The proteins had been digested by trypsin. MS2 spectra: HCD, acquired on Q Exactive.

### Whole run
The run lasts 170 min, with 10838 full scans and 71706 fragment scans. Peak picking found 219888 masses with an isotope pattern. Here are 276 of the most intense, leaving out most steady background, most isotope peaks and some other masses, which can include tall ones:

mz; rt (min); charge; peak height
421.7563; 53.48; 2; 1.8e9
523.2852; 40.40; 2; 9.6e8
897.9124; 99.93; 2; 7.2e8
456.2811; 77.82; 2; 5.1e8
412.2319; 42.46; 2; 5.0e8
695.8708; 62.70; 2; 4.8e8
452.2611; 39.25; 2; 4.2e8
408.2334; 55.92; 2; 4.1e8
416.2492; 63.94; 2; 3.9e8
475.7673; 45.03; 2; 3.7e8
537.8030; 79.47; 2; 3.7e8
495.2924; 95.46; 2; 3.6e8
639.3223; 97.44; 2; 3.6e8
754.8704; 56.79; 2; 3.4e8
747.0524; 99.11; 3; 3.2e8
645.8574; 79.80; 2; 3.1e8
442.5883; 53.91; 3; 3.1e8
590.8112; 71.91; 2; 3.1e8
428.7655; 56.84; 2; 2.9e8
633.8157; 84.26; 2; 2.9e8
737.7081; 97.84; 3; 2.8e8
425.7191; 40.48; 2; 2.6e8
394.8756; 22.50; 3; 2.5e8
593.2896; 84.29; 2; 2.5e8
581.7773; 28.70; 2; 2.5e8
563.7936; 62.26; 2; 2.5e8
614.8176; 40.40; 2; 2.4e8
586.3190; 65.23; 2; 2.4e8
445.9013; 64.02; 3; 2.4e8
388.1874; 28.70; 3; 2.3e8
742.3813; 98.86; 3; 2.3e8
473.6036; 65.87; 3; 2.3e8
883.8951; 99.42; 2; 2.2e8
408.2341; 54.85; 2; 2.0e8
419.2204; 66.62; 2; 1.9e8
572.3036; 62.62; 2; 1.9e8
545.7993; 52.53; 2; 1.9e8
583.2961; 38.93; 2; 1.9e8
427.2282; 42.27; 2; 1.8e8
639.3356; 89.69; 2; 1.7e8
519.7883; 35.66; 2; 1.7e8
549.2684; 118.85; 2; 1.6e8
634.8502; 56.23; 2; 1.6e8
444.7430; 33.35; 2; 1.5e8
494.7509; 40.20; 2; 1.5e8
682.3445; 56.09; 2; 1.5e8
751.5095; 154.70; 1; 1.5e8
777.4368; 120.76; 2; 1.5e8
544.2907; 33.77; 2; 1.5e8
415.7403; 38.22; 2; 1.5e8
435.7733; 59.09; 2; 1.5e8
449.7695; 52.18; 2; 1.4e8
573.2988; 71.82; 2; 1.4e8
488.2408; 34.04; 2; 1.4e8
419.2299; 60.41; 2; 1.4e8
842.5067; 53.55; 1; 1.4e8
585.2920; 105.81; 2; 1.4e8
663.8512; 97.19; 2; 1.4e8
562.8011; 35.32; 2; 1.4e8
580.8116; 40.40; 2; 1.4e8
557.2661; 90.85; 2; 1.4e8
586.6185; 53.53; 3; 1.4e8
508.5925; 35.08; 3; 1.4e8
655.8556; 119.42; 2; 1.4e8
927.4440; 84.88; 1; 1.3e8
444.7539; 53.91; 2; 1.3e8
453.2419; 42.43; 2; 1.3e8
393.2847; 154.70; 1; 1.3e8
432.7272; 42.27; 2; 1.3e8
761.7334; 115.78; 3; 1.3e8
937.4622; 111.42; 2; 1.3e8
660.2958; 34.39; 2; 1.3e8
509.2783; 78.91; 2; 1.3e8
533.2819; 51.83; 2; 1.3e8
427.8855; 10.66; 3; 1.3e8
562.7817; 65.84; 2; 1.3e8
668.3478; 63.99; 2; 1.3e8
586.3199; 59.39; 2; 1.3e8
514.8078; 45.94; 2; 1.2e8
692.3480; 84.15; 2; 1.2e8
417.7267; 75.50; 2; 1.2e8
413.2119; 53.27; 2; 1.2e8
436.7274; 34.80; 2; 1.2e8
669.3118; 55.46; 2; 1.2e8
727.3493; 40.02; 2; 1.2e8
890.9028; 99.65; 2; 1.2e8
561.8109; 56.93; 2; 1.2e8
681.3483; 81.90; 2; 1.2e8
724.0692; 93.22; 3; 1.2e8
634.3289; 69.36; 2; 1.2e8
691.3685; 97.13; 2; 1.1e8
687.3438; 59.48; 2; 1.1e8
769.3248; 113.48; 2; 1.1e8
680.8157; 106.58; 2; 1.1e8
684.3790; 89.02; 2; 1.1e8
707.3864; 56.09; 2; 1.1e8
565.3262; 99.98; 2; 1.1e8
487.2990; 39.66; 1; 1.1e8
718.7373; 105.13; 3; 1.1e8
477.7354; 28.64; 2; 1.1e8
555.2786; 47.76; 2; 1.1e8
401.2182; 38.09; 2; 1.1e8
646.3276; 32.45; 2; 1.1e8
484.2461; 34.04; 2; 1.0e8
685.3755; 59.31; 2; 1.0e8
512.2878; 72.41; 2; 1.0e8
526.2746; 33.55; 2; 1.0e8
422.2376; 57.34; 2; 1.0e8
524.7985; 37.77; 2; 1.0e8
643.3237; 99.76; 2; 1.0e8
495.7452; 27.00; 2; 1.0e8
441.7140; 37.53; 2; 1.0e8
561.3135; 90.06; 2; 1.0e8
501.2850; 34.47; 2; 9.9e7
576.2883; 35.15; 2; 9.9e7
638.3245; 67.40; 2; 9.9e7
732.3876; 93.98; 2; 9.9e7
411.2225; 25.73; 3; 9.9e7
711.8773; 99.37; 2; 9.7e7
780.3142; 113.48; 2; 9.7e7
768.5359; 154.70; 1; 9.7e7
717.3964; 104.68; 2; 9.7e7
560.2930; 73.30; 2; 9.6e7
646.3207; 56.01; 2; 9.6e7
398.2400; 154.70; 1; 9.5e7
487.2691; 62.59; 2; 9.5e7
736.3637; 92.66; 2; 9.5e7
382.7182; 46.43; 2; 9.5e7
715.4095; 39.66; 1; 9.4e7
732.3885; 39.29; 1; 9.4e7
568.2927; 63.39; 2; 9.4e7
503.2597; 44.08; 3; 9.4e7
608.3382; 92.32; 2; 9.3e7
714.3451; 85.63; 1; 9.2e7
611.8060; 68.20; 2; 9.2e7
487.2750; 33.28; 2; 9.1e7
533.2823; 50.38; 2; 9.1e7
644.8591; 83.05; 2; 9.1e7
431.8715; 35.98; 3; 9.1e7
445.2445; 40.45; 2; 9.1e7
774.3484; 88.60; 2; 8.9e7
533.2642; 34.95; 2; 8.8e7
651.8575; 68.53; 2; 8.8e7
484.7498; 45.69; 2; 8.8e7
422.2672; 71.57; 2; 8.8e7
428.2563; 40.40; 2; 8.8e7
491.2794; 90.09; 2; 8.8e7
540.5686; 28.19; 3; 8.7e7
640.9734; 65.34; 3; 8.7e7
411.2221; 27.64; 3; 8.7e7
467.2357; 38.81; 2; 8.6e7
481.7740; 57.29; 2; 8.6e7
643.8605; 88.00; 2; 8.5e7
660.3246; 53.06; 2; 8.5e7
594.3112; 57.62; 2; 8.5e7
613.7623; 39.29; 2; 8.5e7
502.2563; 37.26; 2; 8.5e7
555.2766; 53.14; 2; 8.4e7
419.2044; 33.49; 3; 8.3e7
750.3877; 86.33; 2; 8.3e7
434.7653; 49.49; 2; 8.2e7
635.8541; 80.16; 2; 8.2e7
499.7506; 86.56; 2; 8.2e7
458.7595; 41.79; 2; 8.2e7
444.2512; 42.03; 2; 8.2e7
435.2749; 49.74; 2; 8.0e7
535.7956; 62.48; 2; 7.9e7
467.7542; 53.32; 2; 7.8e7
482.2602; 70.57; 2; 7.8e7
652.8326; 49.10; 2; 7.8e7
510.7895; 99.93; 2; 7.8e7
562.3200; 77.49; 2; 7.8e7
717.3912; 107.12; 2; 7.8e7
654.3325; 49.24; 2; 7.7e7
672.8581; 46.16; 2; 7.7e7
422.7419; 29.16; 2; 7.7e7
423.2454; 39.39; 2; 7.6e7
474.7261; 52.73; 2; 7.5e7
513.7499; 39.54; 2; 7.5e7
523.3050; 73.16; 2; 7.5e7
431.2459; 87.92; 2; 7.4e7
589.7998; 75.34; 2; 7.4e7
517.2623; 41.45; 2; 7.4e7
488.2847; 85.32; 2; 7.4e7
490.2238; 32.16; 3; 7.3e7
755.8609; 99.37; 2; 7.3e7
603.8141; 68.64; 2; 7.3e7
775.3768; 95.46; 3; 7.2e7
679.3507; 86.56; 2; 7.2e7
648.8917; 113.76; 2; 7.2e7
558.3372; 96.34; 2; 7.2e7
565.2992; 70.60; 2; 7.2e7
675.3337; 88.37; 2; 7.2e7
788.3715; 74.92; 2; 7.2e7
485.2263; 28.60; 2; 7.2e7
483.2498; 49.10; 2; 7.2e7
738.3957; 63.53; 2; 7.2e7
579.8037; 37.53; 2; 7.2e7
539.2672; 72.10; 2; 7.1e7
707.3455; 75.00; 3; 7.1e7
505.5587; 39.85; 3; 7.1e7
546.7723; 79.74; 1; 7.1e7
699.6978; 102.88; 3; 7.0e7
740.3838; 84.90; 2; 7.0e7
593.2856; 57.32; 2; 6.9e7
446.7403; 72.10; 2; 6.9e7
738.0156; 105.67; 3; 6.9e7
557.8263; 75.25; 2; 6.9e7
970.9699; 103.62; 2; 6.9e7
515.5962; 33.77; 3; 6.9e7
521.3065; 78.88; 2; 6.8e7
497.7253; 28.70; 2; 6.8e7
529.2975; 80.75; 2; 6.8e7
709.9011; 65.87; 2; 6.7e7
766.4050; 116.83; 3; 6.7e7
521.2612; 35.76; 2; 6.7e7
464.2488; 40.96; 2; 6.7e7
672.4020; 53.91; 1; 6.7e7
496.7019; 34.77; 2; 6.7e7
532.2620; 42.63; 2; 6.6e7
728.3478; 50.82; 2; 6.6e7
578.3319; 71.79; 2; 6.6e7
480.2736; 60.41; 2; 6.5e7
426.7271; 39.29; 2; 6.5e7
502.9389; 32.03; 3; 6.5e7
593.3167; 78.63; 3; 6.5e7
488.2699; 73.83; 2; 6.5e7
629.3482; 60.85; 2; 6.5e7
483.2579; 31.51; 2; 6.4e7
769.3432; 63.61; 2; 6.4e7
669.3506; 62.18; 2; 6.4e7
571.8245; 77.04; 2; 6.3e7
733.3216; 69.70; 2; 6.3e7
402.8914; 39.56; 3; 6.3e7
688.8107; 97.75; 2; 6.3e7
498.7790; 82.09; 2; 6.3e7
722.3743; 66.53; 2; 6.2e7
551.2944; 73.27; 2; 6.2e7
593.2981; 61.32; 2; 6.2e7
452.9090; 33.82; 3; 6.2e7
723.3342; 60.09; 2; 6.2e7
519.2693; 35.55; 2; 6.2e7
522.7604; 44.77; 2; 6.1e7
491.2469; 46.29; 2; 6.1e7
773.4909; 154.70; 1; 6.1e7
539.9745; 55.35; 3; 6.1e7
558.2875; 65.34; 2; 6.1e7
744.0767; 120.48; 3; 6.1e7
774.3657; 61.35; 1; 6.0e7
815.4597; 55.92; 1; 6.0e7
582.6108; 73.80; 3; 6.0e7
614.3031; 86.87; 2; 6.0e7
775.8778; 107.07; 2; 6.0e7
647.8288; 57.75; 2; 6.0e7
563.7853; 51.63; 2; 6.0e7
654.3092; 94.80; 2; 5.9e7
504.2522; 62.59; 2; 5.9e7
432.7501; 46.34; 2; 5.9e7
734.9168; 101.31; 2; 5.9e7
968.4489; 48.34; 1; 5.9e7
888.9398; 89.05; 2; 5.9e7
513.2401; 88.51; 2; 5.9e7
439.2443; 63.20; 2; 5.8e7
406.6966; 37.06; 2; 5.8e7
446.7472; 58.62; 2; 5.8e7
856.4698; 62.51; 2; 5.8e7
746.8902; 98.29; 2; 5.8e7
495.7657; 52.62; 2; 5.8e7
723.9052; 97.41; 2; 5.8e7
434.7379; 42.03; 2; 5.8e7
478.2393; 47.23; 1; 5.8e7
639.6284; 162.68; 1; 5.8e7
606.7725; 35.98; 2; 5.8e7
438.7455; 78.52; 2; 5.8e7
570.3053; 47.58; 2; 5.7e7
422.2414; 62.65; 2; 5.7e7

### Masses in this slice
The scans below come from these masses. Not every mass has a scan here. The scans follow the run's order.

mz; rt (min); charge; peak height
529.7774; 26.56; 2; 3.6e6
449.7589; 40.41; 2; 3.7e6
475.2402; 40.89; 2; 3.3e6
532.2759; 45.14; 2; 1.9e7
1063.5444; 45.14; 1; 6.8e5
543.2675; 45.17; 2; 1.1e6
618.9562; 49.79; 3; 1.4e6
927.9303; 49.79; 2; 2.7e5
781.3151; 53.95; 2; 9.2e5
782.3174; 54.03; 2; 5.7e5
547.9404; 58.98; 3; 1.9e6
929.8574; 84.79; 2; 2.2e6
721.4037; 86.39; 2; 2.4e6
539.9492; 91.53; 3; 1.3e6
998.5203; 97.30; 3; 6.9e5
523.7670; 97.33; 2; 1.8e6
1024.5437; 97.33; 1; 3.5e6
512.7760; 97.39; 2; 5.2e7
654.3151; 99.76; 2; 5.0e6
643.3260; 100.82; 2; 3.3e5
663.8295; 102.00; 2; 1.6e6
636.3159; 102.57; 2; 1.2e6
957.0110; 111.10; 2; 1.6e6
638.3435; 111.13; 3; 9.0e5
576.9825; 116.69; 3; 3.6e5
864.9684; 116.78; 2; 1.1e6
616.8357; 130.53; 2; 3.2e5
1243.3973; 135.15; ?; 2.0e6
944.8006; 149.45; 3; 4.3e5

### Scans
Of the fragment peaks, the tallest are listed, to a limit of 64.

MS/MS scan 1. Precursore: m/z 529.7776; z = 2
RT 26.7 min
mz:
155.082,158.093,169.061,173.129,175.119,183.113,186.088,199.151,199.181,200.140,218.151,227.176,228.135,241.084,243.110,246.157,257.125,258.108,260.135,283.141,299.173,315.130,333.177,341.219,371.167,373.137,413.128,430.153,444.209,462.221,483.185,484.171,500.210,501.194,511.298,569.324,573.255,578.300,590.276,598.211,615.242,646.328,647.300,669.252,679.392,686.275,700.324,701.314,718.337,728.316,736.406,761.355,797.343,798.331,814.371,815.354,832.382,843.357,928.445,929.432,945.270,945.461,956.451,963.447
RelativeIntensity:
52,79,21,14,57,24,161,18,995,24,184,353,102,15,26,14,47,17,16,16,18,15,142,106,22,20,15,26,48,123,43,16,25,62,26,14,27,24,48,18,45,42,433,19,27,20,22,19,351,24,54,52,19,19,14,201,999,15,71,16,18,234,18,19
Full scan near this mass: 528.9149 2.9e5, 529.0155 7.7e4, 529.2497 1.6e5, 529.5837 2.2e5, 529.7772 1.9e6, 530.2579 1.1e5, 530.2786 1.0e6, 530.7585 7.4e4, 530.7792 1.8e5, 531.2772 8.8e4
Peaks accounted for: no ion series assigned
ID: none found

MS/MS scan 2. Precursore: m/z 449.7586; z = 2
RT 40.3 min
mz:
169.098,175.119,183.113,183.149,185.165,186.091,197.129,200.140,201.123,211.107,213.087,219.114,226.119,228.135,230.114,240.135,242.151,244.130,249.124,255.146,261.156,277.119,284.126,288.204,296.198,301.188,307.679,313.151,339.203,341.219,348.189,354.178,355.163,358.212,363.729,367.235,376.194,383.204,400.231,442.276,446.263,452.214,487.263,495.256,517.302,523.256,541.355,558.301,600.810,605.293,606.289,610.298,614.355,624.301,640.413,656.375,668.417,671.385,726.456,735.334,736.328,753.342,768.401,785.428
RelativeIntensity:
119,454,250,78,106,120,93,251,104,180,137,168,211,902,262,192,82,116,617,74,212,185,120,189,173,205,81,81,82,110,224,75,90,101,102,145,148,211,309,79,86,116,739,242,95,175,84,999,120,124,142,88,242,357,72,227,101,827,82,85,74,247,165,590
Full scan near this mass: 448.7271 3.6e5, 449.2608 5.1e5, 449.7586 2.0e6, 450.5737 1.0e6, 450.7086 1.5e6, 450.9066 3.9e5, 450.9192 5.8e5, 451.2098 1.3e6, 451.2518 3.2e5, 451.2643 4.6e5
Peaks accounted for: 175.119: y1+ +R, 400.231: y3+ +PQ, 487.263: y4+ +S, 558.301: y5+ +A, 671.385: y6+ +L, 785.428: y7+ +N, 228.135: b2+ +IN, 341.219: b3+ +L, 383.204: y3-NH3+, 768.401: y7-NH3+, 211.107: b2-NH3+, 200.140: a2+, 226.119: int(PQ), 313.151: int(SPQ)
ID: INLASPQR
Estimated confidence: almost certain, 99%
Close rivals: none

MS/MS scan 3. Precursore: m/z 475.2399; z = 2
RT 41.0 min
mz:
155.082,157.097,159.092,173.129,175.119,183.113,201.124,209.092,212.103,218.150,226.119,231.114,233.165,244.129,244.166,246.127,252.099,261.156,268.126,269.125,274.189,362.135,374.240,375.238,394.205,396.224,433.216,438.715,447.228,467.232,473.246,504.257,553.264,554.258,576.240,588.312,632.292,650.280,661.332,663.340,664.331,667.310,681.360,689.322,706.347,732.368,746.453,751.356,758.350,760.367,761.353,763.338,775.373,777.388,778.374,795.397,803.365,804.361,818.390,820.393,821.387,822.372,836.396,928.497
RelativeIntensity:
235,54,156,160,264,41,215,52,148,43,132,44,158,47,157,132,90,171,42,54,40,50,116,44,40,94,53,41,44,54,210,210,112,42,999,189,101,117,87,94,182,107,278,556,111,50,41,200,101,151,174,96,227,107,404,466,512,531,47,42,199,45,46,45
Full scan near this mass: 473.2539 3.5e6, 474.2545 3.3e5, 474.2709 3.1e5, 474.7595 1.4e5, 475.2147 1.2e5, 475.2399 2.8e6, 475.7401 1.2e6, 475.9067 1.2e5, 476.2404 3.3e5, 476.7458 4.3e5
Peaks accounted for: 261.156: y2+ +NK, 374.240: y3+ +L, 681.360: y6+ +GLD(na), 795.397: y7+ +N, 155.082: b2+ +GP, 269.125: b3+ +N, 576.240: b6+ +GLD(na), 689.322: b7+ +L, 803.365: b8+ +N, 244.129: y2-NH3+, 663.340: y6-H2O+, 664.331: y6-NH3+, 777.388: y7-H2O+, 778.374: y7-NH3+, 252.099: b3-NH3+, 661.332: a7+, 775.373: a8+, 212.103: int(PN)
ID: GPNGLDLNK plus a sodium ion in place of a proton (+21.982 Da), site not determined
Estimated confidence: highly likely, 90%
Close rivals: none

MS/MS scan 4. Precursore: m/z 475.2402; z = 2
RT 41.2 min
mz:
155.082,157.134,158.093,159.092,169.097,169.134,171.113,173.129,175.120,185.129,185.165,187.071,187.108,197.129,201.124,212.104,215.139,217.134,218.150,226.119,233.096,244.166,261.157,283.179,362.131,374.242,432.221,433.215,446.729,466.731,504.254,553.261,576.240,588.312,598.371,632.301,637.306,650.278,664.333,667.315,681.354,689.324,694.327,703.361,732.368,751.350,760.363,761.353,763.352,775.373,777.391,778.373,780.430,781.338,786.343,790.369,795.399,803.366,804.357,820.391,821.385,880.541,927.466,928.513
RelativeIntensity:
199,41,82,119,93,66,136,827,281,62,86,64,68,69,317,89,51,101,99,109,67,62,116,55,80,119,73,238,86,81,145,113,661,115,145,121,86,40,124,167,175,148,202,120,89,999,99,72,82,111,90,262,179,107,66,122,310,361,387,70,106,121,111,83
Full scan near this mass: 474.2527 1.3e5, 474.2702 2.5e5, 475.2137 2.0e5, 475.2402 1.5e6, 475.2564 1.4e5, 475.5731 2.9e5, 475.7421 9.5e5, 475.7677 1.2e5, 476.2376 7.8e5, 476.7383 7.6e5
Same precursor as scan 3 and at about the same time. Recurring here: scan 3's b2+, b6+, b7+, b8+, y2+, y3+, y6+ and y7+.
Peaks accounted for: 261.157: y2+ +NK, 374.242: y3+ +L, 681.354: y6+ +GLD(na), 795.399: y7+ +N, 446.729: y8++ +P, 155.082: b2+ +GP, 576.240: b6+, 689.324: b7+ +L, 803.366: b8+ +N, 664.333: y6-NH3+, 777.391: y7-H2O+, 778.373: y7-NH3+, 786.343: b8-NH3+, 775.373: a8+, 466.731: precursor-NH3++, 632.301: int(PNGLD(na)L)
ID: GPNGLDLNK with a sodium ion in place of a proton (+21.982 Da); the site is not settled
Estimated confidence: highly likely, 90%
Close rivals: none

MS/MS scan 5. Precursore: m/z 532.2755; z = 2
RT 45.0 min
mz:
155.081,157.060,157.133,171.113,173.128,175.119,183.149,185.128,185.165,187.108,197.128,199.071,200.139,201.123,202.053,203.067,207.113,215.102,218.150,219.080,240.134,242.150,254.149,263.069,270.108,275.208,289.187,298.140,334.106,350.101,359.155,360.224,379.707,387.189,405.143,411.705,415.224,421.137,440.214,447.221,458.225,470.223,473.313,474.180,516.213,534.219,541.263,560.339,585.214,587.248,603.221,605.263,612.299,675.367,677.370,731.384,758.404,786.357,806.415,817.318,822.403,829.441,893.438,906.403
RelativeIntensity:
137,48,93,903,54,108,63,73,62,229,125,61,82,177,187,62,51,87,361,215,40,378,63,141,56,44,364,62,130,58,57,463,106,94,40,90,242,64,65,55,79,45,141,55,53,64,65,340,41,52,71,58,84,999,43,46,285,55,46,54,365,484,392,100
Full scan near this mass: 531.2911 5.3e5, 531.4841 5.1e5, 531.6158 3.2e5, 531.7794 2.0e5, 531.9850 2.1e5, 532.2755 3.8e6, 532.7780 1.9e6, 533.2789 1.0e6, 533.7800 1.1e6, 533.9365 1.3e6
Peaks accounted for: 218.150: y2+ +AK, 289.187: y3+ +A, 360.224: y4+ +A, 473.313: y5+ +I, 560.339: y6+ +S, 675.367: y7+ +D, 822.403: y8+ +M(ox), 411.705: y8++, 893.438: y9+ +A, 447.221: y9++, 171.113: b2+ +GL, 242.150: b3+ +A, 200.139: y2-H2O+, 201.123: y2-NH3+, 758.404: y8-CH4SO+, 379.707: y8-CH4SO++, 829.441: y9-CH4SO+, 415.224: y9-CH4SO++, 440.214: b5-CH4SO+, 157.133: int(LA-CO), 185.128: int(LA), 203.067: int(DS), 219.080: int(AM(ox)), 263.069: int(M(ox)D), 334.106: int(AM(ox)D), 350.101: int(M(ox)DS), 387.189: int(DSIA), 421.137: int(AM(ox)DS)
ID: GLAM(ox)DSIAAAK
Estimated confidence: almost certain, 99%
Close rivals: none

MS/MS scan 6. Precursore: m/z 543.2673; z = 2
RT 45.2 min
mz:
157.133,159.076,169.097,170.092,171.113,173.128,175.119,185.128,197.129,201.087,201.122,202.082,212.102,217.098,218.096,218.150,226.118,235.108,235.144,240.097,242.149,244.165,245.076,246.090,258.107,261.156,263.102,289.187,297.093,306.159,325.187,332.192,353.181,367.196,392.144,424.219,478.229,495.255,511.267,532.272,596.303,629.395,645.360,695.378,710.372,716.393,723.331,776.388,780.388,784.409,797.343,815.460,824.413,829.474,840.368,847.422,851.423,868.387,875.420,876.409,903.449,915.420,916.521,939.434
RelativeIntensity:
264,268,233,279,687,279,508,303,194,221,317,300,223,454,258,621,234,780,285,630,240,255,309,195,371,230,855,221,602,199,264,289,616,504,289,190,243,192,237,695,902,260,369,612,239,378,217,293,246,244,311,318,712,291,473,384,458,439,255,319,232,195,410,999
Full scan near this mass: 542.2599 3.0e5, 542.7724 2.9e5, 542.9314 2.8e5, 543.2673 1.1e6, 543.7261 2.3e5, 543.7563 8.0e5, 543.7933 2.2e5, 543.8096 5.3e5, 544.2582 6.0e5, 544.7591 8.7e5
Against scan 5, this peptide measures about 21.98 Da heavier. Shared peaks include that scan's b2+, b3+, y2+ and y3+. Shifted by that mass: that scan's y9+ to 915.420.
Peaks accounted for: 218.150: y2+ +AK, 289.187: y3+ +A, 915.420: y9+, 171.113: b2+ +GL, 242.149: b3+ +A, 797.343: b8+, 868.387: b9+ +A, 201.122: y2-NH3+, 780.388: y8-CH4SO+, 851.423: y9-CH4SO+, 325.187: b4-CH4SO+, 875.420: b10-CH4SO+, 511.267: precursor-CH4SO++
ID: GLAM(ox)DSIAAAK with a sodium ion in place of a proton (+21.982 Da) (unlocalised)
Estimated confidence: highly likely, 90%
Close rivals: none

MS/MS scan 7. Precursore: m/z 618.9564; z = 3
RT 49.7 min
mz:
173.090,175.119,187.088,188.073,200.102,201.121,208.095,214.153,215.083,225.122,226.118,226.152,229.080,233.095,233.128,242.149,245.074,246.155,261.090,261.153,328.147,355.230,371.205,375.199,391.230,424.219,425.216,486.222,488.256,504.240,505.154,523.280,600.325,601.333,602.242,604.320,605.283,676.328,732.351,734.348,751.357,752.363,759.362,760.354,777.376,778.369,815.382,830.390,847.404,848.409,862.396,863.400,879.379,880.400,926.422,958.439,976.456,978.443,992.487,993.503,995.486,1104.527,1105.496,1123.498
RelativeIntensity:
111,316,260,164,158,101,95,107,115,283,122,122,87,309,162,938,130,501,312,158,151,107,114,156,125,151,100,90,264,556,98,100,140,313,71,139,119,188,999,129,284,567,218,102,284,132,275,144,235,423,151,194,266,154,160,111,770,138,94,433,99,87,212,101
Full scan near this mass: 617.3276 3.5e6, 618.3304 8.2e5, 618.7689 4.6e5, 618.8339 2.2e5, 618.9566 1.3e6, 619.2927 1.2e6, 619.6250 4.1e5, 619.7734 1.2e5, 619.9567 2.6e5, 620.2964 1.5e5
Peaks accounted for: 175.119: y1+ +R, 246.155: y2+ +A, 375.199: y3+ +E, 504.240: y4+ +E, 732.351: y6+ +ID, 879.379: y7+ +M(ox), 226.152: b2+ +KP, 605.283: b5+ +YSE, 676.328: b6+ +A, 777.376: b7+ +T, 848.409: b8+ +A, 976.456: b9+ +Q, 1123.498: b10+ +M(ox), 486.222: y4-H2O+, 602.242: y5-NH3+, 815.382: y7-CH4SO+, 371.205: b3-H2O+, 759.362: b7-H2O+, 760.354: b7-NH3+, 830.390: b8-H2O+, 1105.496: b10-H2O+, 173.090: int(AT), 200.102: int(AQ), 245.074: int(DE)
ID: KPYSEATAQM(ox)IDEEAR
Estimated confidence: almost certain, 99%
Close rivals: none

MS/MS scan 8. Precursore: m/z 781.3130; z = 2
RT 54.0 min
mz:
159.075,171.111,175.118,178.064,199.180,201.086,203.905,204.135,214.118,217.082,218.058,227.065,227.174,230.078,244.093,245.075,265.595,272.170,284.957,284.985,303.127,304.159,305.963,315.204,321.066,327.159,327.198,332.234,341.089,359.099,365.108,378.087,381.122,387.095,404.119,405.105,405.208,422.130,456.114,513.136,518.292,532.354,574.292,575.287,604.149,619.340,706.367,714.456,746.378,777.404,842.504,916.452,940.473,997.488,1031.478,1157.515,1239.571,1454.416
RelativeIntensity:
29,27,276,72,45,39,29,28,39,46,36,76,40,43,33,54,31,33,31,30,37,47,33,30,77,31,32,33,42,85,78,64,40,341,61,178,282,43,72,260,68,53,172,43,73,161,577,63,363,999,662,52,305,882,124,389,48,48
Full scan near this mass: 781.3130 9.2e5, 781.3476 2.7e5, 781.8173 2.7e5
Peaks accounted for: 175.118: y1+ +R, 304.159: y2+ +E, 405.208: y3+ +T, 518.292: y4+ +I, 619.340: y5+ +T, 706.367: y6+ +S, 777.404: y7+ +A, 940.473: y8+ +Y, 997.488: y9+ +G, 1157.515: y10+ +C(cam), 245.075: b2+ +ED, 405.105: b3+ +C(cam), 227.065: b2-H2O+, 387.095: b3-H2O+, 604.149: b5-H2O+, 217.082: a2+, 159.075: int(AS), 218.058: int(C(cam)G), 321.066: int(C(cam)C(cam)), 378.087: int(C(cam)C(cam)G), 381.122: int(C(cam)GY)
ID: EDC(cam)C(cam)GYASTITER
Estimated confidence: almost certain, 99%
Close rivals: none

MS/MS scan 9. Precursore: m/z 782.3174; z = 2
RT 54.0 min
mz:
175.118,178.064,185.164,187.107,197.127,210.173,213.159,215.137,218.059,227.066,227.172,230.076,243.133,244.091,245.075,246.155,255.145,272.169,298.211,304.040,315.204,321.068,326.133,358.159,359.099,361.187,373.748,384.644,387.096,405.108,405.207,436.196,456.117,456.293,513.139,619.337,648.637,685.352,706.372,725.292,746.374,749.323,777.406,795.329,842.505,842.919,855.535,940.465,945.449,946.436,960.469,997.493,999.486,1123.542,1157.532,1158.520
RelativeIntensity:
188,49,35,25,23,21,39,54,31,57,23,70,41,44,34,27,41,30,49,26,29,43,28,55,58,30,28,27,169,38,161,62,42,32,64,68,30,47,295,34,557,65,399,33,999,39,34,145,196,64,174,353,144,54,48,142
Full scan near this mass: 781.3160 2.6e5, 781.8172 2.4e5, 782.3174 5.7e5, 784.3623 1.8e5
Peaks accounted for: 175.118: y1+ +R, 405.207: y3+ +TE, 619.337: y5+ +TI, 706.372: y6+ +S, 777.406: y7+ +A, 940.465: y8+ +Y, 997.493: y9+ +G, 1157.532: y10+ +C(cam), 245.075: b2+ +ED, 405.108: b3+ +C(cam), 227.066: b2-H2O+, 387.096: b3-H2O+
ID: EDC(cam)C(cam)GYASTITER isolated at M+2
Estimated confidence: almost certain, 99%
Close rivals: none

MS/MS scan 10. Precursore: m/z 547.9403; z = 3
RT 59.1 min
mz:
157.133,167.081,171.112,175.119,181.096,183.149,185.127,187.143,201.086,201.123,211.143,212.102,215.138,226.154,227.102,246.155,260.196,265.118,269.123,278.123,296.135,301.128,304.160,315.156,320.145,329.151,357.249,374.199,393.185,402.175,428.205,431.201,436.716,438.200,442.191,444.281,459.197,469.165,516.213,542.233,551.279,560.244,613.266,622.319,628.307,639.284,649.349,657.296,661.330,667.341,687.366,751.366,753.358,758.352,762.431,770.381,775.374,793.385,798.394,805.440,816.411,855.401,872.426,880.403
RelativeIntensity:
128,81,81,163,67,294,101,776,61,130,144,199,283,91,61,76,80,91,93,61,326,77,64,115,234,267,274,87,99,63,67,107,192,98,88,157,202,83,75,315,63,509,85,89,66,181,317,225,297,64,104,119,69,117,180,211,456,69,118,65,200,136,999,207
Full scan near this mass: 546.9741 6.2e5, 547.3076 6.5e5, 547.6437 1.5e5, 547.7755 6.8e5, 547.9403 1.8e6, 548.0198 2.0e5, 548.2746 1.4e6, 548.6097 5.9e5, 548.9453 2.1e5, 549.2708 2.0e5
Peaks accounted for: 260.196: y2+ +LK, 357.249: y3+ +P, 444.281: y4+ +S, 661.330: y6+ +GC(cam), 775.374: y7+ +N, 872.426: y8+ +P, 436.716: y8++, 296.135: b3+ +TGH, 459.197: b4+ +Y, 560.244: b5+ +T, 657.296: b6+ +P, 329.151: b6++, 770.381: b7+ +I, 758.352: y7-NH3+, 855.401: y8-NH3+, 428.205: y8-NH3++, 278.123: b3-H2O+, 542.233: b5-H2O+, 639.284: b6-H2O+, 320.145: b6-H2O++, 431.201: a4+, 183.149: int(PI-CO), 211.143: int(PI), 212.102: int(PN), 265.118: int(YT), 269.123: int(PNG), 301.128: int(HY), 402.175: int(HYT)
ID: TGHYTPIPNGC(cam)SPLK
Estimated confidence: almost certain, 99%
Close rivals: none

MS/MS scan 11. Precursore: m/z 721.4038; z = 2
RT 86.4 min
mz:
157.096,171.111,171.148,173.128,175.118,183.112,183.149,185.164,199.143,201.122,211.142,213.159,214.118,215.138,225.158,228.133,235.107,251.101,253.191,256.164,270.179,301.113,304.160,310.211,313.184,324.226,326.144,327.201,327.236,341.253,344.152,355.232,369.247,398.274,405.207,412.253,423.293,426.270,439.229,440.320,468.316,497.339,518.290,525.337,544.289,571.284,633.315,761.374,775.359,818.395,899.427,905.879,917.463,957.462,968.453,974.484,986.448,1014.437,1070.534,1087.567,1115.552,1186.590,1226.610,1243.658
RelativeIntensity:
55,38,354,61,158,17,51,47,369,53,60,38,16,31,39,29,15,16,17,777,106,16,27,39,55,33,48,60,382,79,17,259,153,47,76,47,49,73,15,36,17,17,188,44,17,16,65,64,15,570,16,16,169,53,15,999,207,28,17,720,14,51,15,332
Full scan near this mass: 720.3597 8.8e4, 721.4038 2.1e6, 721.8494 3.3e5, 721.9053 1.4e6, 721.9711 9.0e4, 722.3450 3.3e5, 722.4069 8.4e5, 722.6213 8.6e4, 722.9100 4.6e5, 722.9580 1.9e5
Peaks accounted for: 175.118: y1+ +R, 304.160: y2+ +E, 405.207: y3+ +T, 518.290: y4+ +I, 633.315: y5+ +D, 761.374: y6+ +Q, 818.395: y7+ +G, 917.463: y8+ +V, 974.484: y9+ +G, 1087.567: y10+ +I, 544.289: y10++, 1243.658: y12+ +GV, 199.143: b2+ +VV, 256.164: b3+ +G, 355.232: b4+ +V, 468.316: b5+ +I, 525.337: b6+ +G, 957.462: y9-NH3+, 1070.534: y10-NH3+, 171.148: a2+, 327.236: a4+, 440.320: a5+, 497.339: a6+, 157.096: int(VG), 171.111: int(IG), 185.164: int(VI-CO), 213.159: int(VI), 214.118: int(GVG), 215.138: int(IT), 270.179: int(GVI), 301.113: int(GQD), 327.201: int(GVIG), 369.247: int(VGVI)
ID: VVGVIGVGQDITER
Estimated confidence: almost certain, 99%
Close rivals: none

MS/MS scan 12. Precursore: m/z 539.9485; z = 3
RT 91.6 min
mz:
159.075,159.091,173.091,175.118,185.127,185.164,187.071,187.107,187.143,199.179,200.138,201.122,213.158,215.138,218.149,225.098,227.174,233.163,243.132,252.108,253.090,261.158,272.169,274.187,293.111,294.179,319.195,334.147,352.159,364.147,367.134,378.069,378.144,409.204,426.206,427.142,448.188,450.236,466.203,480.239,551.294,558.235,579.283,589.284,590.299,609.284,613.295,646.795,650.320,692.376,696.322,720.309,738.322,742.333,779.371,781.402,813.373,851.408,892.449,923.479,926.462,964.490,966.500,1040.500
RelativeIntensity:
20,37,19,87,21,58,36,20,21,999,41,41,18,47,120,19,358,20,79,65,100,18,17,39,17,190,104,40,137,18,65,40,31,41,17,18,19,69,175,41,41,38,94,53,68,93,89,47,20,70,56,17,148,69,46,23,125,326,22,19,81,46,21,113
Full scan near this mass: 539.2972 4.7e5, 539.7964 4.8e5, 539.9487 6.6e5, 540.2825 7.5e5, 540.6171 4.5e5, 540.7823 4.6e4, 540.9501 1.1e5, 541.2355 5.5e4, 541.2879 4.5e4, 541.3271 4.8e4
Peaks accounted for: 218.149: y2+ +AK, 319.195: y3+ +T, 450.236: y4+ +M, 613.295: y5+ +Y, 742.333: y6+ +E, 813.373: y7+ +A, 926.462: y8+ +I, 1040.500: y9+ +N, 589.284: y10++ +H, 646.795: y11++ +D, 696.322: y12++ +V, 227.174: b2+ +LI, 692.376: b6+, 650.320: b11++, 200.138: y2-H2O+, 201.122: y2-NH3+, 199.179: a2+, 173.091: int(TA), 185.127: int(IA), 185.164: int(IV-CO), 213.158: int(IV), 225.098: int(DH-CO), 252.108: int(HN), 253.090: int(DH), 293.111: int(EY), 352.159: int(VDH), 364.147: int(AEY), 367.134: int(DHN), 466.203: int(VDHN)
ID: LIVDHNIAEYMTAK
Estimated confidence: almost certain, 99%
Close rivals: none

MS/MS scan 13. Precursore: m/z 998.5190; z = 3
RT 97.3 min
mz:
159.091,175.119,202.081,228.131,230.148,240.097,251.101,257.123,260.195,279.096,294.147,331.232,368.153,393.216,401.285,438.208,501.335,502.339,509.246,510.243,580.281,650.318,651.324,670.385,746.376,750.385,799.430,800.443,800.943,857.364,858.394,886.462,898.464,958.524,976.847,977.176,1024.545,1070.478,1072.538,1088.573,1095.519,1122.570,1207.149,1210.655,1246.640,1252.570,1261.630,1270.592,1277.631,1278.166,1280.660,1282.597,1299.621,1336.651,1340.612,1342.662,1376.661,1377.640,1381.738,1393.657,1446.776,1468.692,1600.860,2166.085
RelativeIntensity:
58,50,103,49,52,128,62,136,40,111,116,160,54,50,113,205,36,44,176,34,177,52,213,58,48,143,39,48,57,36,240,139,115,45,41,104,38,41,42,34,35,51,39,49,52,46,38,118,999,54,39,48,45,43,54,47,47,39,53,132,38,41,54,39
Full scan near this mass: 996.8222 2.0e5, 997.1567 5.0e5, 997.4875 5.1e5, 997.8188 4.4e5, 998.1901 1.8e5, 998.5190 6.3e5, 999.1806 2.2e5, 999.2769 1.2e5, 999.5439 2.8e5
Peaks accounted for: 294.147: y2+ +M(ox)K, 393.216: y3+ +V, 958.524: y9+, 1261.630: y12+ +DTS, 800.443: y15++ +PLK, 886.462: y17++ +GD, 1072.538: y21++, 1207.149: y24++ +AVV, 1278.166: y26++ +AA, 202.081: b2+ +SN, 438.208: b4+ +VH, 509.246: b5+ +A, 580.281: b6+ +A, 651.324: b7+ +A, 750.385: b8+ +V, 1122.570: b12+, 1393.657: b15+ +VGD, 230.148: y2-CH4SO+, 1376.661: b15-NH3+, 976.847: precursor-CH4SO+++, 800.943: y15++ isotope, 977.176: precursor-CH4SO+++ isotope
ID: SNVHAAAVVGDTVGDPLKDTSGPALNIVM(ox)K isolated at M+1
Estimated confidence: highly likely, 90%
Close rivals: none

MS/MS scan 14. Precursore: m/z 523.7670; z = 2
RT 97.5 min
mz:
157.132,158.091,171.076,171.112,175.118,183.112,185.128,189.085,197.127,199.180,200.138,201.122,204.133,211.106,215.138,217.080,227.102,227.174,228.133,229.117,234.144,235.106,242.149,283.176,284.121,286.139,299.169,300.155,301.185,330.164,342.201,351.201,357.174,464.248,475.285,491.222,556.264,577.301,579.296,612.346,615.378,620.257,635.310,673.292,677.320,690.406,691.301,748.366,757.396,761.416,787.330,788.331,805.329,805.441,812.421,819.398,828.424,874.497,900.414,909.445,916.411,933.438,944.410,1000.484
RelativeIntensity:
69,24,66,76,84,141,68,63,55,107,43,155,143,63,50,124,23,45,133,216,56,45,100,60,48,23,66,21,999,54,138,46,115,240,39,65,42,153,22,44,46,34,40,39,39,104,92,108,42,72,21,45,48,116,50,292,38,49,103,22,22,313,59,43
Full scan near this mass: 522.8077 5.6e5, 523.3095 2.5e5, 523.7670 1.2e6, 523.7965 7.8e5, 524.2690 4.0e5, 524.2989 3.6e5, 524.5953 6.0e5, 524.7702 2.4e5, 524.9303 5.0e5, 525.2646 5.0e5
Peaks accounted for: 284.121: y2+ +D(na)K, 677.320: y5+ +VFF, 748.366: y6+ +A, 819.398: y7+ +A, 933.438: y8+ +N, 228.133: b2+ +LN, 299.169: b3+ +A, 900.414: b8+, 330.164: y5-H2O++, 916.411: y8-NH3+, 211.106: b2-NH3+, 200.138: a2+, 242.149: int(AAV)
ID: LNAAVFFDK with a sodium ion in place of a proton (+21.982 Da); the site is not settled
Estimated confidence: highly likely, 90%
Close rivals: none

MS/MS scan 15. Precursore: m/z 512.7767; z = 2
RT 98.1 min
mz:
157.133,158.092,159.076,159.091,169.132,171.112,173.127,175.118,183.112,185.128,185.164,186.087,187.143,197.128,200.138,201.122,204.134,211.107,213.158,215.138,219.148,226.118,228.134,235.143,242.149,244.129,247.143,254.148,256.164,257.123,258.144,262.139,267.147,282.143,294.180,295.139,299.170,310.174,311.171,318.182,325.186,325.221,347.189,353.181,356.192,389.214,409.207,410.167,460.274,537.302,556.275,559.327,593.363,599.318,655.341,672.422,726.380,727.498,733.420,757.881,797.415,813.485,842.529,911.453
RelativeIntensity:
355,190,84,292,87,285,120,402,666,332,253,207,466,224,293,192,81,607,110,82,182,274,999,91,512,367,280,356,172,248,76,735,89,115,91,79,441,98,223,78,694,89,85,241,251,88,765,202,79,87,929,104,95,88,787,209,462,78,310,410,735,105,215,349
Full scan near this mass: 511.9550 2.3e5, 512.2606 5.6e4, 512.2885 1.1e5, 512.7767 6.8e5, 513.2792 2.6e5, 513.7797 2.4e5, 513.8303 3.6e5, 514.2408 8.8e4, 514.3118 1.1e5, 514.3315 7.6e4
Compared with scan 14, this peptide measures about 21.98 Da lighter. Recurring here: that scan's b2+ and b3+. Moved by the same mass: scan 14's y2+ to 262.139, y5+ to 655.341, y6+ to 726.380, y7+ to 797.415, y8+ to 911.453.
Peaks accounted for: 262.139: y2+ +DK, 409.207: y3+ +F, 556.275: y4+ +F, 655.341: y5+ +V, 726.380: y6+ +A, 797.415: y7+ +A, 911.453: y8+ +N, 228.134: b2+ +LN, 299.170: b3+ +A, 244.129: y2-H2O+, 211.107: b2-NH3+, 282.143: b3-NH3+, 353.181: b4-NH3+, 599.318: b6-NH3+, 200.138: a2+, 158.092: int(NA-CO), 171.112: int(AV), 186.087: int(NA), 219.148: int(VF-CO), 242.149: int(AAV), 247.143: int(VF), 257.123: int(NAA), 318.182: int(AVF), 356.192: int(NAAV), 389.214: int(AAVF), 410.167: int(FFD)
ID: LNAAVFFDK
Estimated confidence: almost certain, 99%
Close rivals: none

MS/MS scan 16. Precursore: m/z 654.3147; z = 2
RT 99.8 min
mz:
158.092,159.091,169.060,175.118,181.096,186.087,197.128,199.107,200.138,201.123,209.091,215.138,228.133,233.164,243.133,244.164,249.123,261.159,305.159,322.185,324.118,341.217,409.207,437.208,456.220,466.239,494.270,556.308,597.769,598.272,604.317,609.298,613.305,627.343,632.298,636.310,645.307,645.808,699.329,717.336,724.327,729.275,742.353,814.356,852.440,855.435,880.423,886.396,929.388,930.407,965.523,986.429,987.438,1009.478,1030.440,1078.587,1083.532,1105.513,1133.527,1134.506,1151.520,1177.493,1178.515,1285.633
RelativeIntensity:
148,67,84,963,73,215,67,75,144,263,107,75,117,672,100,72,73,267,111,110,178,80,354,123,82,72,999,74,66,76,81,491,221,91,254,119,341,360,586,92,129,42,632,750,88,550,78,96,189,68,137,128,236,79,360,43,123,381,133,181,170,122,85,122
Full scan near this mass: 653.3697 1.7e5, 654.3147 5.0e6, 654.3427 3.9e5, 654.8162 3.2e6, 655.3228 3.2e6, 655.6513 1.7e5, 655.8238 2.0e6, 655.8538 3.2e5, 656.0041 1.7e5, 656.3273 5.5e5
Peaks accounted for: 175.118: y1+ +R, 322.185: y2+ +F, 494.270: y4+ +AT, 609.298: y5+ +D, 597.769: y10++, 261.159: b2+ +LF, 699.329: b6+, 814.356: b7+ +D, 158.092: y1-NH3+, 305.159: y2-NH3+, 729.275: y6-NH3+, 929.388: y8-NH3+, 1030.440: y9-NH3+, 233.164: a2+, 645.307: precursor-H2O++, 201.123: int(SL), 249.123: int(FT), 598.272: y10++ isotope, 645.808: precursor-H2O++ isotope
ID: LFTSLDDATFR with a sodium ion in place of a proton (+21.982 Da) (unlocalised)
Estimated confidence: highly likely, 90%
Close rivals: none

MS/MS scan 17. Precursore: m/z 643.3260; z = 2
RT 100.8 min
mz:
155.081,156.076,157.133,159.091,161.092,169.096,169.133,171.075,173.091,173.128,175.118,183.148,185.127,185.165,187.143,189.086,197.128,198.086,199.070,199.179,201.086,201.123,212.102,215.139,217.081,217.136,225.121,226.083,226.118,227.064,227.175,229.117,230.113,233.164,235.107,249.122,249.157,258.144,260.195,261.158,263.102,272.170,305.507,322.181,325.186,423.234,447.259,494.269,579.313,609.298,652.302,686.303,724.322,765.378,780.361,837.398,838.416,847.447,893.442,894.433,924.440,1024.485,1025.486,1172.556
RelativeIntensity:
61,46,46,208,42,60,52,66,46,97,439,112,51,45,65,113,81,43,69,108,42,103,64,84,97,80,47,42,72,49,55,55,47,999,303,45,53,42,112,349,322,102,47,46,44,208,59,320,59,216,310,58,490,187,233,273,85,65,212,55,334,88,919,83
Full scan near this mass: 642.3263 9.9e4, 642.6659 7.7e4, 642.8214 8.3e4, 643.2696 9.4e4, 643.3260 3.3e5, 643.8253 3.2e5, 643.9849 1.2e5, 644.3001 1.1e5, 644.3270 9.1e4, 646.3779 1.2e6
Relative to scan 16, this peptide measures about 21.98 Da lighter. Shared peaks include that scan's b2+, y1+, y2+, y4+ and y5+.
Peaks accounted for: 175.118: y1+ +R, 322.181: y2+ +F, 423.234: y3+ +T, 494.269: y4+ +A, 609.298: y5+ +D, 724.322: y6+ +D, 837.398: y7+ +L, 924.440: y8+ +S, 1025.486: y9+ +T, 1172.556: y10+ +F, 261.158: b2+ +LF, 233.164: a2+, 155.081: int(AT-H2O), 161.092: int(TS-CO), 171.075: int(TS-H2O), 173.091: int(AT), 173.128: int(SL-CO), 189.086: int(TS), 201.123: int(SL), 229.117: int(LD), 249.122: int(FT)
ID: LFTSLDDATFR
Estimated confidence: almost certain, 99%
Close rivals: none

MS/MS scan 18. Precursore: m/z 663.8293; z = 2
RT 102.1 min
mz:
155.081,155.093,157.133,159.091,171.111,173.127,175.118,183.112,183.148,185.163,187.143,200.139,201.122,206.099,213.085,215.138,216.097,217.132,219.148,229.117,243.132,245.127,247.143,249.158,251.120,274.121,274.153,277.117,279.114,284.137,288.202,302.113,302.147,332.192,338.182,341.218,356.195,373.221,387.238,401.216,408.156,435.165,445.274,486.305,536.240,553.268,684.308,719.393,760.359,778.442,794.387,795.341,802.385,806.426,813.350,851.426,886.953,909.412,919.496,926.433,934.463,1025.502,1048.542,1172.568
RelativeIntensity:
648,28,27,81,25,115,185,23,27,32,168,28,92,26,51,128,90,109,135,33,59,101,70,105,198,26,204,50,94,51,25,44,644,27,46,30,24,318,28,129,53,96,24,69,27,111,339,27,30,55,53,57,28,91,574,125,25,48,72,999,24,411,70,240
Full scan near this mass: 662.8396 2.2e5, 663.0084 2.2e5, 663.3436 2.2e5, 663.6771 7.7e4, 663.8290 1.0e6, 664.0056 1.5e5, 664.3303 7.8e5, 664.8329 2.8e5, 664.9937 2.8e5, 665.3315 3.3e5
Peaks accounted for: 175.118: y1+ +R, 338.182: y2+ +Y, 553.268: y4+ +NT, 684.308: y5+ +M, 813.350: y6+ +E, 926.433: y7+ +L, 1025.502: y8+ +V, 1172.568: y9+ +F, 155.081: b2+ +GP, 302.147: b3+ +F, 401.216: b4+ +V, 536.240: y4-NH3+, 795.341: y6-H2O+, 909.412: y7-NH3+, 284.137: b3-H2O+, 274.153: a3+, 373.221: a4+, 215.138: int(LE-CO), 216.097: int(NT), 217.132: int(PF-CO), 219.148: int(FV-CO), 243.132: int(LE), 245.127: int(PF), 247.143: int(FV)
ID: GPFVLEMNTYR
Estimated confidence: almost certain, 99%
Close rivals: none

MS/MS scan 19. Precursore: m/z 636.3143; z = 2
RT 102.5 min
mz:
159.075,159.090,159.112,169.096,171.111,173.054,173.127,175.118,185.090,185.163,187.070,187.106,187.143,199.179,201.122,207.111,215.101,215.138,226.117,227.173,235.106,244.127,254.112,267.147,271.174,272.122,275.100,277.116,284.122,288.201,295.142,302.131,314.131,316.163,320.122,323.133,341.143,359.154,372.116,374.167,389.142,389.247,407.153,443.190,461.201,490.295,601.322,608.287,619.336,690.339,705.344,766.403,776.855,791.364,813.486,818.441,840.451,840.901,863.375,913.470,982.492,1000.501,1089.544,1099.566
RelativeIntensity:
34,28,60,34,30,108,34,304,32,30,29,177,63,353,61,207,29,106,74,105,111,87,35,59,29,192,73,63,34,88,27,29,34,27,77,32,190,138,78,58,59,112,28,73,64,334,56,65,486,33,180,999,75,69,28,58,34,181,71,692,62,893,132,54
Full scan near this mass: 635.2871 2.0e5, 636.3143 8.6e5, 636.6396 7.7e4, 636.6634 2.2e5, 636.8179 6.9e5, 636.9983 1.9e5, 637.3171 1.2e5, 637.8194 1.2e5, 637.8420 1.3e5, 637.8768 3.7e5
Peaks accounted for: 175.118: y1+ +R, 288.201: y2+ +I, 389.247: y3+ +T, 490.295: y4+ +T, 619.336: y5+ +E, 766.403: y6+ +F, 913.470: y7+ +F, 1000.501: y8+ +S, 1099.566: y9+ +V, 173.054: b2+ +GD, 272.122: b3+ +V, 359.154: b4+ +S, 271.174: y2-NH3+, 601.322: y5-H2O+, 982.492: y8-H2O+, 254.112: b3-H2O+, 341.143: b4-H2O+, 244.127: a3+, 159.112: int(VS-CO), 169.096: int(VS-H2O), 187.106: int(VS), 187.143: int(TI-CO), 207.111: int(SF-CO), 215.101: int(DV), 215.138: int(TI), 235.106: int(SF), 267.147: int(FF-CO), 277.116: int(FE), 284.122: int(DVS-H2O), 295.142: int(FF), 302.131: int(DVS)
ID: GDVSFFETTIR
Estimated confidence: almost certain, 99%
Close rivals: none

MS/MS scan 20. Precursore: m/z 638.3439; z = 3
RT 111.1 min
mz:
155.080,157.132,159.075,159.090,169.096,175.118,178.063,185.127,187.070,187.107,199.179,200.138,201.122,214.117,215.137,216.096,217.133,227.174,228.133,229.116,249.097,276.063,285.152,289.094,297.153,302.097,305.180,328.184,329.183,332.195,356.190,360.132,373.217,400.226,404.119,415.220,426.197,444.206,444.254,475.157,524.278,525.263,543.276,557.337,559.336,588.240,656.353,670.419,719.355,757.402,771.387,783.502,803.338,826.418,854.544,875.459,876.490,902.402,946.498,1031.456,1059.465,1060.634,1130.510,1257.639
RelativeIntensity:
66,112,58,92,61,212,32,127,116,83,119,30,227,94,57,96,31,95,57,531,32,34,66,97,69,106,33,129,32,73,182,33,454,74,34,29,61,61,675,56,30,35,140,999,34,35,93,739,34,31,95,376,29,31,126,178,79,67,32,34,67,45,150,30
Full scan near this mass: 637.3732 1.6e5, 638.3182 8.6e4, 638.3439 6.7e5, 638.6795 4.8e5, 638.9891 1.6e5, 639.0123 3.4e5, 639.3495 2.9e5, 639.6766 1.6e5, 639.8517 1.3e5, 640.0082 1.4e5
Peaks accounted for: 175.118: y1+ +R, 373.217: y3+ +PT, 444.254: y4+ +A, 557.337: y5+ +L, 670.419: y6+ +L, 783.502: y7+ +L, 854.544: y8+ +A, 229.116: b2+ +ID, 1059.465: b9+, 1130.510: b10+ +A, 356.190: y3-NH3+, 214.117: y4-NH3++, 656.353: y12-NH3++, 201.122: a2+, 157.132: int(AL-CO), 169.096: int(AP), 185.127: int(AL), 199.179: int(LL-CO), 200.138: int(LN-CO), 227.174: int(LL), 228.133: int(LN)
ID: IDLNEKDCQALLLAPTR
Estimated confidence: almost certain, 99%
Close rivals: none

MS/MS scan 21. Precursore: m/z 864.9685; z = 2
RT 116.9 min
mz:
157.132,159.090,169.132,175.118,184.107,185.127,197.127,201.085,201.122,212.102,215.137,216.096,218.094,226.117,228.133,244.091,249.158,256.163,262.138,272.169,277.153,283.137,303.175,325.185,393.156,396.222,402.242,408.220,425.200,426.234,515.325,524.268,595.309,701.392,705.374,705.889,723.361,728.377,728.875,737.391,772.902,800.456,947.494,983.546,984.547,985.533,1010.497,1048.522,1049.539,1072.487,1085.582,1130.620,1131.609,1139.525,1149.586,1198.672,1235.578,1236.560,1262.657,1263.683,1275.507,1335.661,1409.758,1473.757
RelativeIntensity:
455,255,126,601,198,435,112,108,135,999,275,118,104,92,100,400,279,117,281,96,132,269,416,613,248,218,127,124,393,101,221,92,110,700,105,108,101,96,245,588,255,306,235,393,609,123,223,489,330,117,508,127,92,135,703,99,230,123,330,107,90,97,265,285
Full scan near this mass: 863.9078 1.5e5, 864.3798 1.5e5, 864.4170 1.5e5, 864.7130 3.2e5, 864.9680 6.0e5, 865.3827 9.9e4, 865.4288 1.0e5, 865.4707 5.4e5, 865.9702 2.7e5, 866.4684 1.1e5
Peaks accounted for: 175.118: y1+ +R, 303.175: y3+ +GA, 402.242: y4+ +V, 515.325: y5+ +L, 701.392: y7+ +GE, 800.456: y8+ +V, 947.494: y9+ +M(ox), 1048.522: y10+ +T, 1149.586: y11+ +T, 1262.657: y12+ +L, 1473.757: y14+ +PN, 737.391: y14++, 772.902: y15++ +A, 185.127: b2+ +AI, 256.163: b3+ +A, 1085.582: y11-CH4SO+, 1198.672: y12-CH4SO+, 1409.758: y14-CH4SO+, 728.377: y14-H2O++, 728.875: y14-NH3++, 1263.683: b13-CH4SO+, 157.132: a2+, 184.107: int(PN-CO), 197.127: int(LT-H2O), 212.102: int(PN), 215.137: int(LT), 228.133: int(NL), 283.137: int(APN), 325.185: int(PNL), 396.222: int(IAPN), 426.234: int(PNLT)
ID: AIAPNLTTM(ox)VGELVGAR
Estimated confidence: almost certain, 99%
Close rivals: none

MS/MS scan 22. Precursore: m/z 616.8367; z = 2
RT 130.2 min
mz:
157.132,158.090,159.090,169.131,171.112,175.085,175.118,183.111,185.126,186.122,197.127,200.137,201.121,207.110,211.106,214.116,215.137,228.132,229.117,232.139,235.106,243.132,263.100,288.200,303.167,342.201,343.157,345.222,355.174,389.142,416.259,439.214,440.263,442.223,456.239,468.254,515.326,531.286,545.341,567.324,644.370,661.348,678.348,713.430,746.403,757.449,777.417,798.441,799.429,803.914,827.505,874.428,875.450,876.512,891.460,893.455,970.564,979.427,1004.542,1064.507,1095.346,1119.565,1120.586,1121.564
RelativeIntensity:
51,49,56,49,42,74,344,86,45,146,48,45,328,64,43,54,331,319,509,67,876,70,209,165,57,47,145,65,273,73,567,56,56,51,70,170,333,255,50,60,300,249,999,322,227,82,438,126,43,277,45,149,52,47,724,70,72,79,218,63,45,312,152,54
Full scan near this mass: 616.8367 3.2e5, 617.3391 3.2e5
Peaks accounted for: 175.118: y1+ +R, 232.139: y2+ +G, 345.222: y3+ +L, 416.259: y4+ +A, 531.286: y5+ +D, 678.348: y6+ +F, 777.417: y7+ +V, 891.460: y8+ +N, 1004.542: y9+ +I, 1119.565: y10+ +D, 229.117: b2+ +ID, 342.201: b3+ +I, 456.239: b4+ +N, 158.090: y1-NH3+, 874.428: y8-NH3+, 211.106: b2-H2O+, 439.214: b4-NH3+, 201.121: a2+, 157.132: int(AL-CO), 171.112: int(LG), 185.126: int(AL), 186.122: int(NV-CO), 200.137: int(IN-CO), 214.116: int(NV), 228.132: int(IN), 235.106: int(FD-CO), 263.100: int(FD), 343.157: int(DIN), 442.223: int(DINV)
ID: IDINVFDALGR
Estimated confidence: almost certain, 99%
Close rivals: none

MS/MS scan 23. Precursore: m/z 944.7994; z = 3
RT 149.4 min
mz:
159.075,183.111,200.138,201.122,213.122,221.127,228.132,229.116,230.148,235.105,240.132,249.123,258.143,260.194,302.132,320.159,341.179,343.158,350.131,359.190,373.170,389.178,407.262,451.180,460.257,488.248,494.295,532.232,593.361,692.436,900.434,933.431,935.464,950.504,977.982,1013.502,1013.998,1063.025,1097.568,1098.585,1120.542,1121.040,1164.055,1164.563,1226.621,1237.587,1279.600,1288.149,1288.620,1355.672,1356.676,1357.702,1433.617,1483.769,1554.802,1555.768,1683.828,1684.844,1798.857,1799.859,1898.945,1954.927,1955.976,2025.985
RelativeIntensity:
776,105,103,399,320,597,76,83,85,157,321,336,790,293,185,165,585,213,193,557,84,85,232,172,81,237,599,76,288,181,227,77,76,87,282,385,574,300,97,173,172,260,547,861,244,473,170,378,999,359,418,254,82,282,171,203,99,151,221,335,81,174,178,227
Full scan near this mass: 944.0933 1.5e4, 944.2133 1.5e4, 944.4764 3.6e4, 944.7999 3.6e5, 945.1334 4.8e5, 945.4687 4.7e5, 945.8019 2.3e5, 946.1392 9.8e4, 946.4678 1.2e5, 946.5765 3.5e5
Peaks accounted for: 260.194: y2+ +LK, 407.262: y3+ +F, 494.295: y4+ +S, 593.361: y5+ +V, 692.436: y6+ +V, 950.504: y8+ +EE, 1097.568: y9+ +F, 1226.621: y10+ +E, 1355.672: y11+ +E, 1483.769: y12+ +K, 1554.802: y13+ +A, 1683.828: y14+ +E, 1798.857: y15+ +D, 1954.927: y17+ +GV, 977.982: y17++, 2025.985: y18+ +A, 1013.502: y18++, 1063.025: y19++ +V, 1120.542: y20++ +D, 1164.055: y21++ +S, 1237.587: y22++ +F, 159.075: b2+ +TG, 258.143: b3+ +V, 359.190: b4+ +T, 1279.600: y23-NH3++, 240.132: b3-H2O+, 341.179: b4-H2O+, 488.248: b5-H2O+, 933.431: b18-NH3++, 230.148: a3+, 183.111: int(VT-H2O), 200.138: int(AK), 201.122: int(VT), 221.127: int(TF-CO), 228.132: int(VAG), 229.116: int(EV), 235.105: int(FS), 249.123: int(TF), 302.132: int(SDV), 343.158: int(DVAG), 350.131: int(FSD), 373.170: int(SDVA), 451.180: int(TFSD), 1013.998: y18++ isotope, 1121.040: y20++ isotope, 1164.563: y21++ isotope, 1356.676: y11+ isotope, 1684.844: y14+ isotope, 1799.859: y15+ isotope
ID: TGVTFSDVAGVDEAKEEFEEVVSFLK
Estimated confidence: almost certain, 99%
Close rivals: none

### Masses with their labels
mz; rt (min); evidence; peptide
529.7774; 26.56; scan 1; unlabelled
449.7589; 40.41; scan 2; INLASPQR
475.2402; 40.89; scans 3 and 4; GPNGLDLNK and a sodium ion in place of a proton (+21.982 Da), position not fixed by the fragments
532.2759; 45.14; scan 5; GLAM(ox)DSIAAAK
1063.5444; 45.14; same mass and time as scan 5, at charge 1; GLAM(ox)DSIAAAK
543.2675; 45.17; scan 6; GLAM(ox)DSIAAAK plus a sodium ion in place of a proton (+21.982 Da), site not determined
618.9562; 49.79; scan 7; KPYSEATAQM(ox)IDEEAR
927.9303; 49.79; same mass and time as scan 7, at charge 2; KPYSEATAQM(ox)IDEEAR
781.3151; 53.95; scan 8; EDC(cam)C(cam)GYASTITER
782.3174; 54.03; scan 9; EDC(cam)C(cam)GYASTITER isolated at M+2
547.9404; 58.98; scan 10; TGHYTPIPNGC(cam)SPLK
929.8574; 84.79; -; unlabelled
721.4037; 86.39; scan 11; VVGVIGVGQDITER
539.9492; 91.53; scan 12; LIVDHNIAEYMTAK
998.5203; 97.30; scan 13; SNVHAAAVVGDTVGDPLKDTSGPALNIVM(ox)K isolated at M+1
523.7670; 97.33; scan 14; LNAAVFFDK, carrying a sodium ion in place of a proton (+21.982 Da) at an undetermined site
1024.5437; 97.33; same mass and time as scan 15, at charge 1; LNAAVFFDK
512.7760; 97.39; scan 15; LNAAVFFDK
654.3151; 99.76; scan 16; LFTSLDDATFR plus a sodium ion in place of a proton (+21.982 Da), site not determined
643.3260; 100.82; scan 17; LFTSLDDATFR
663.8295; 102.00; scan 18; GPFVLEMNTYR
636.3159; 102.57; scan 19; GDVSFFETTIR
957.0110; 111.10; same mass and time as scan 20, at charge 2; IDLNEKDCQALLLAPTR
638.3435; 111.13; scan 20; IDLNEKDCQALLLAPTR
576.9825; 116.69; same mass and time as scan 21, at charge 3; AIAPNLTTM(ox)VGELVGAR
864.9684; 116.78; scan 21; AIAPNLTTM(ox)VGELVGAR
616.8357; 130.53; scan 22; IDINVFDALGR
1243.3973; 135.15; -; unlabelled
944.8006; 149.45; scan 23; TGVTFSDVAGVDEAKEEFEEVVSFLK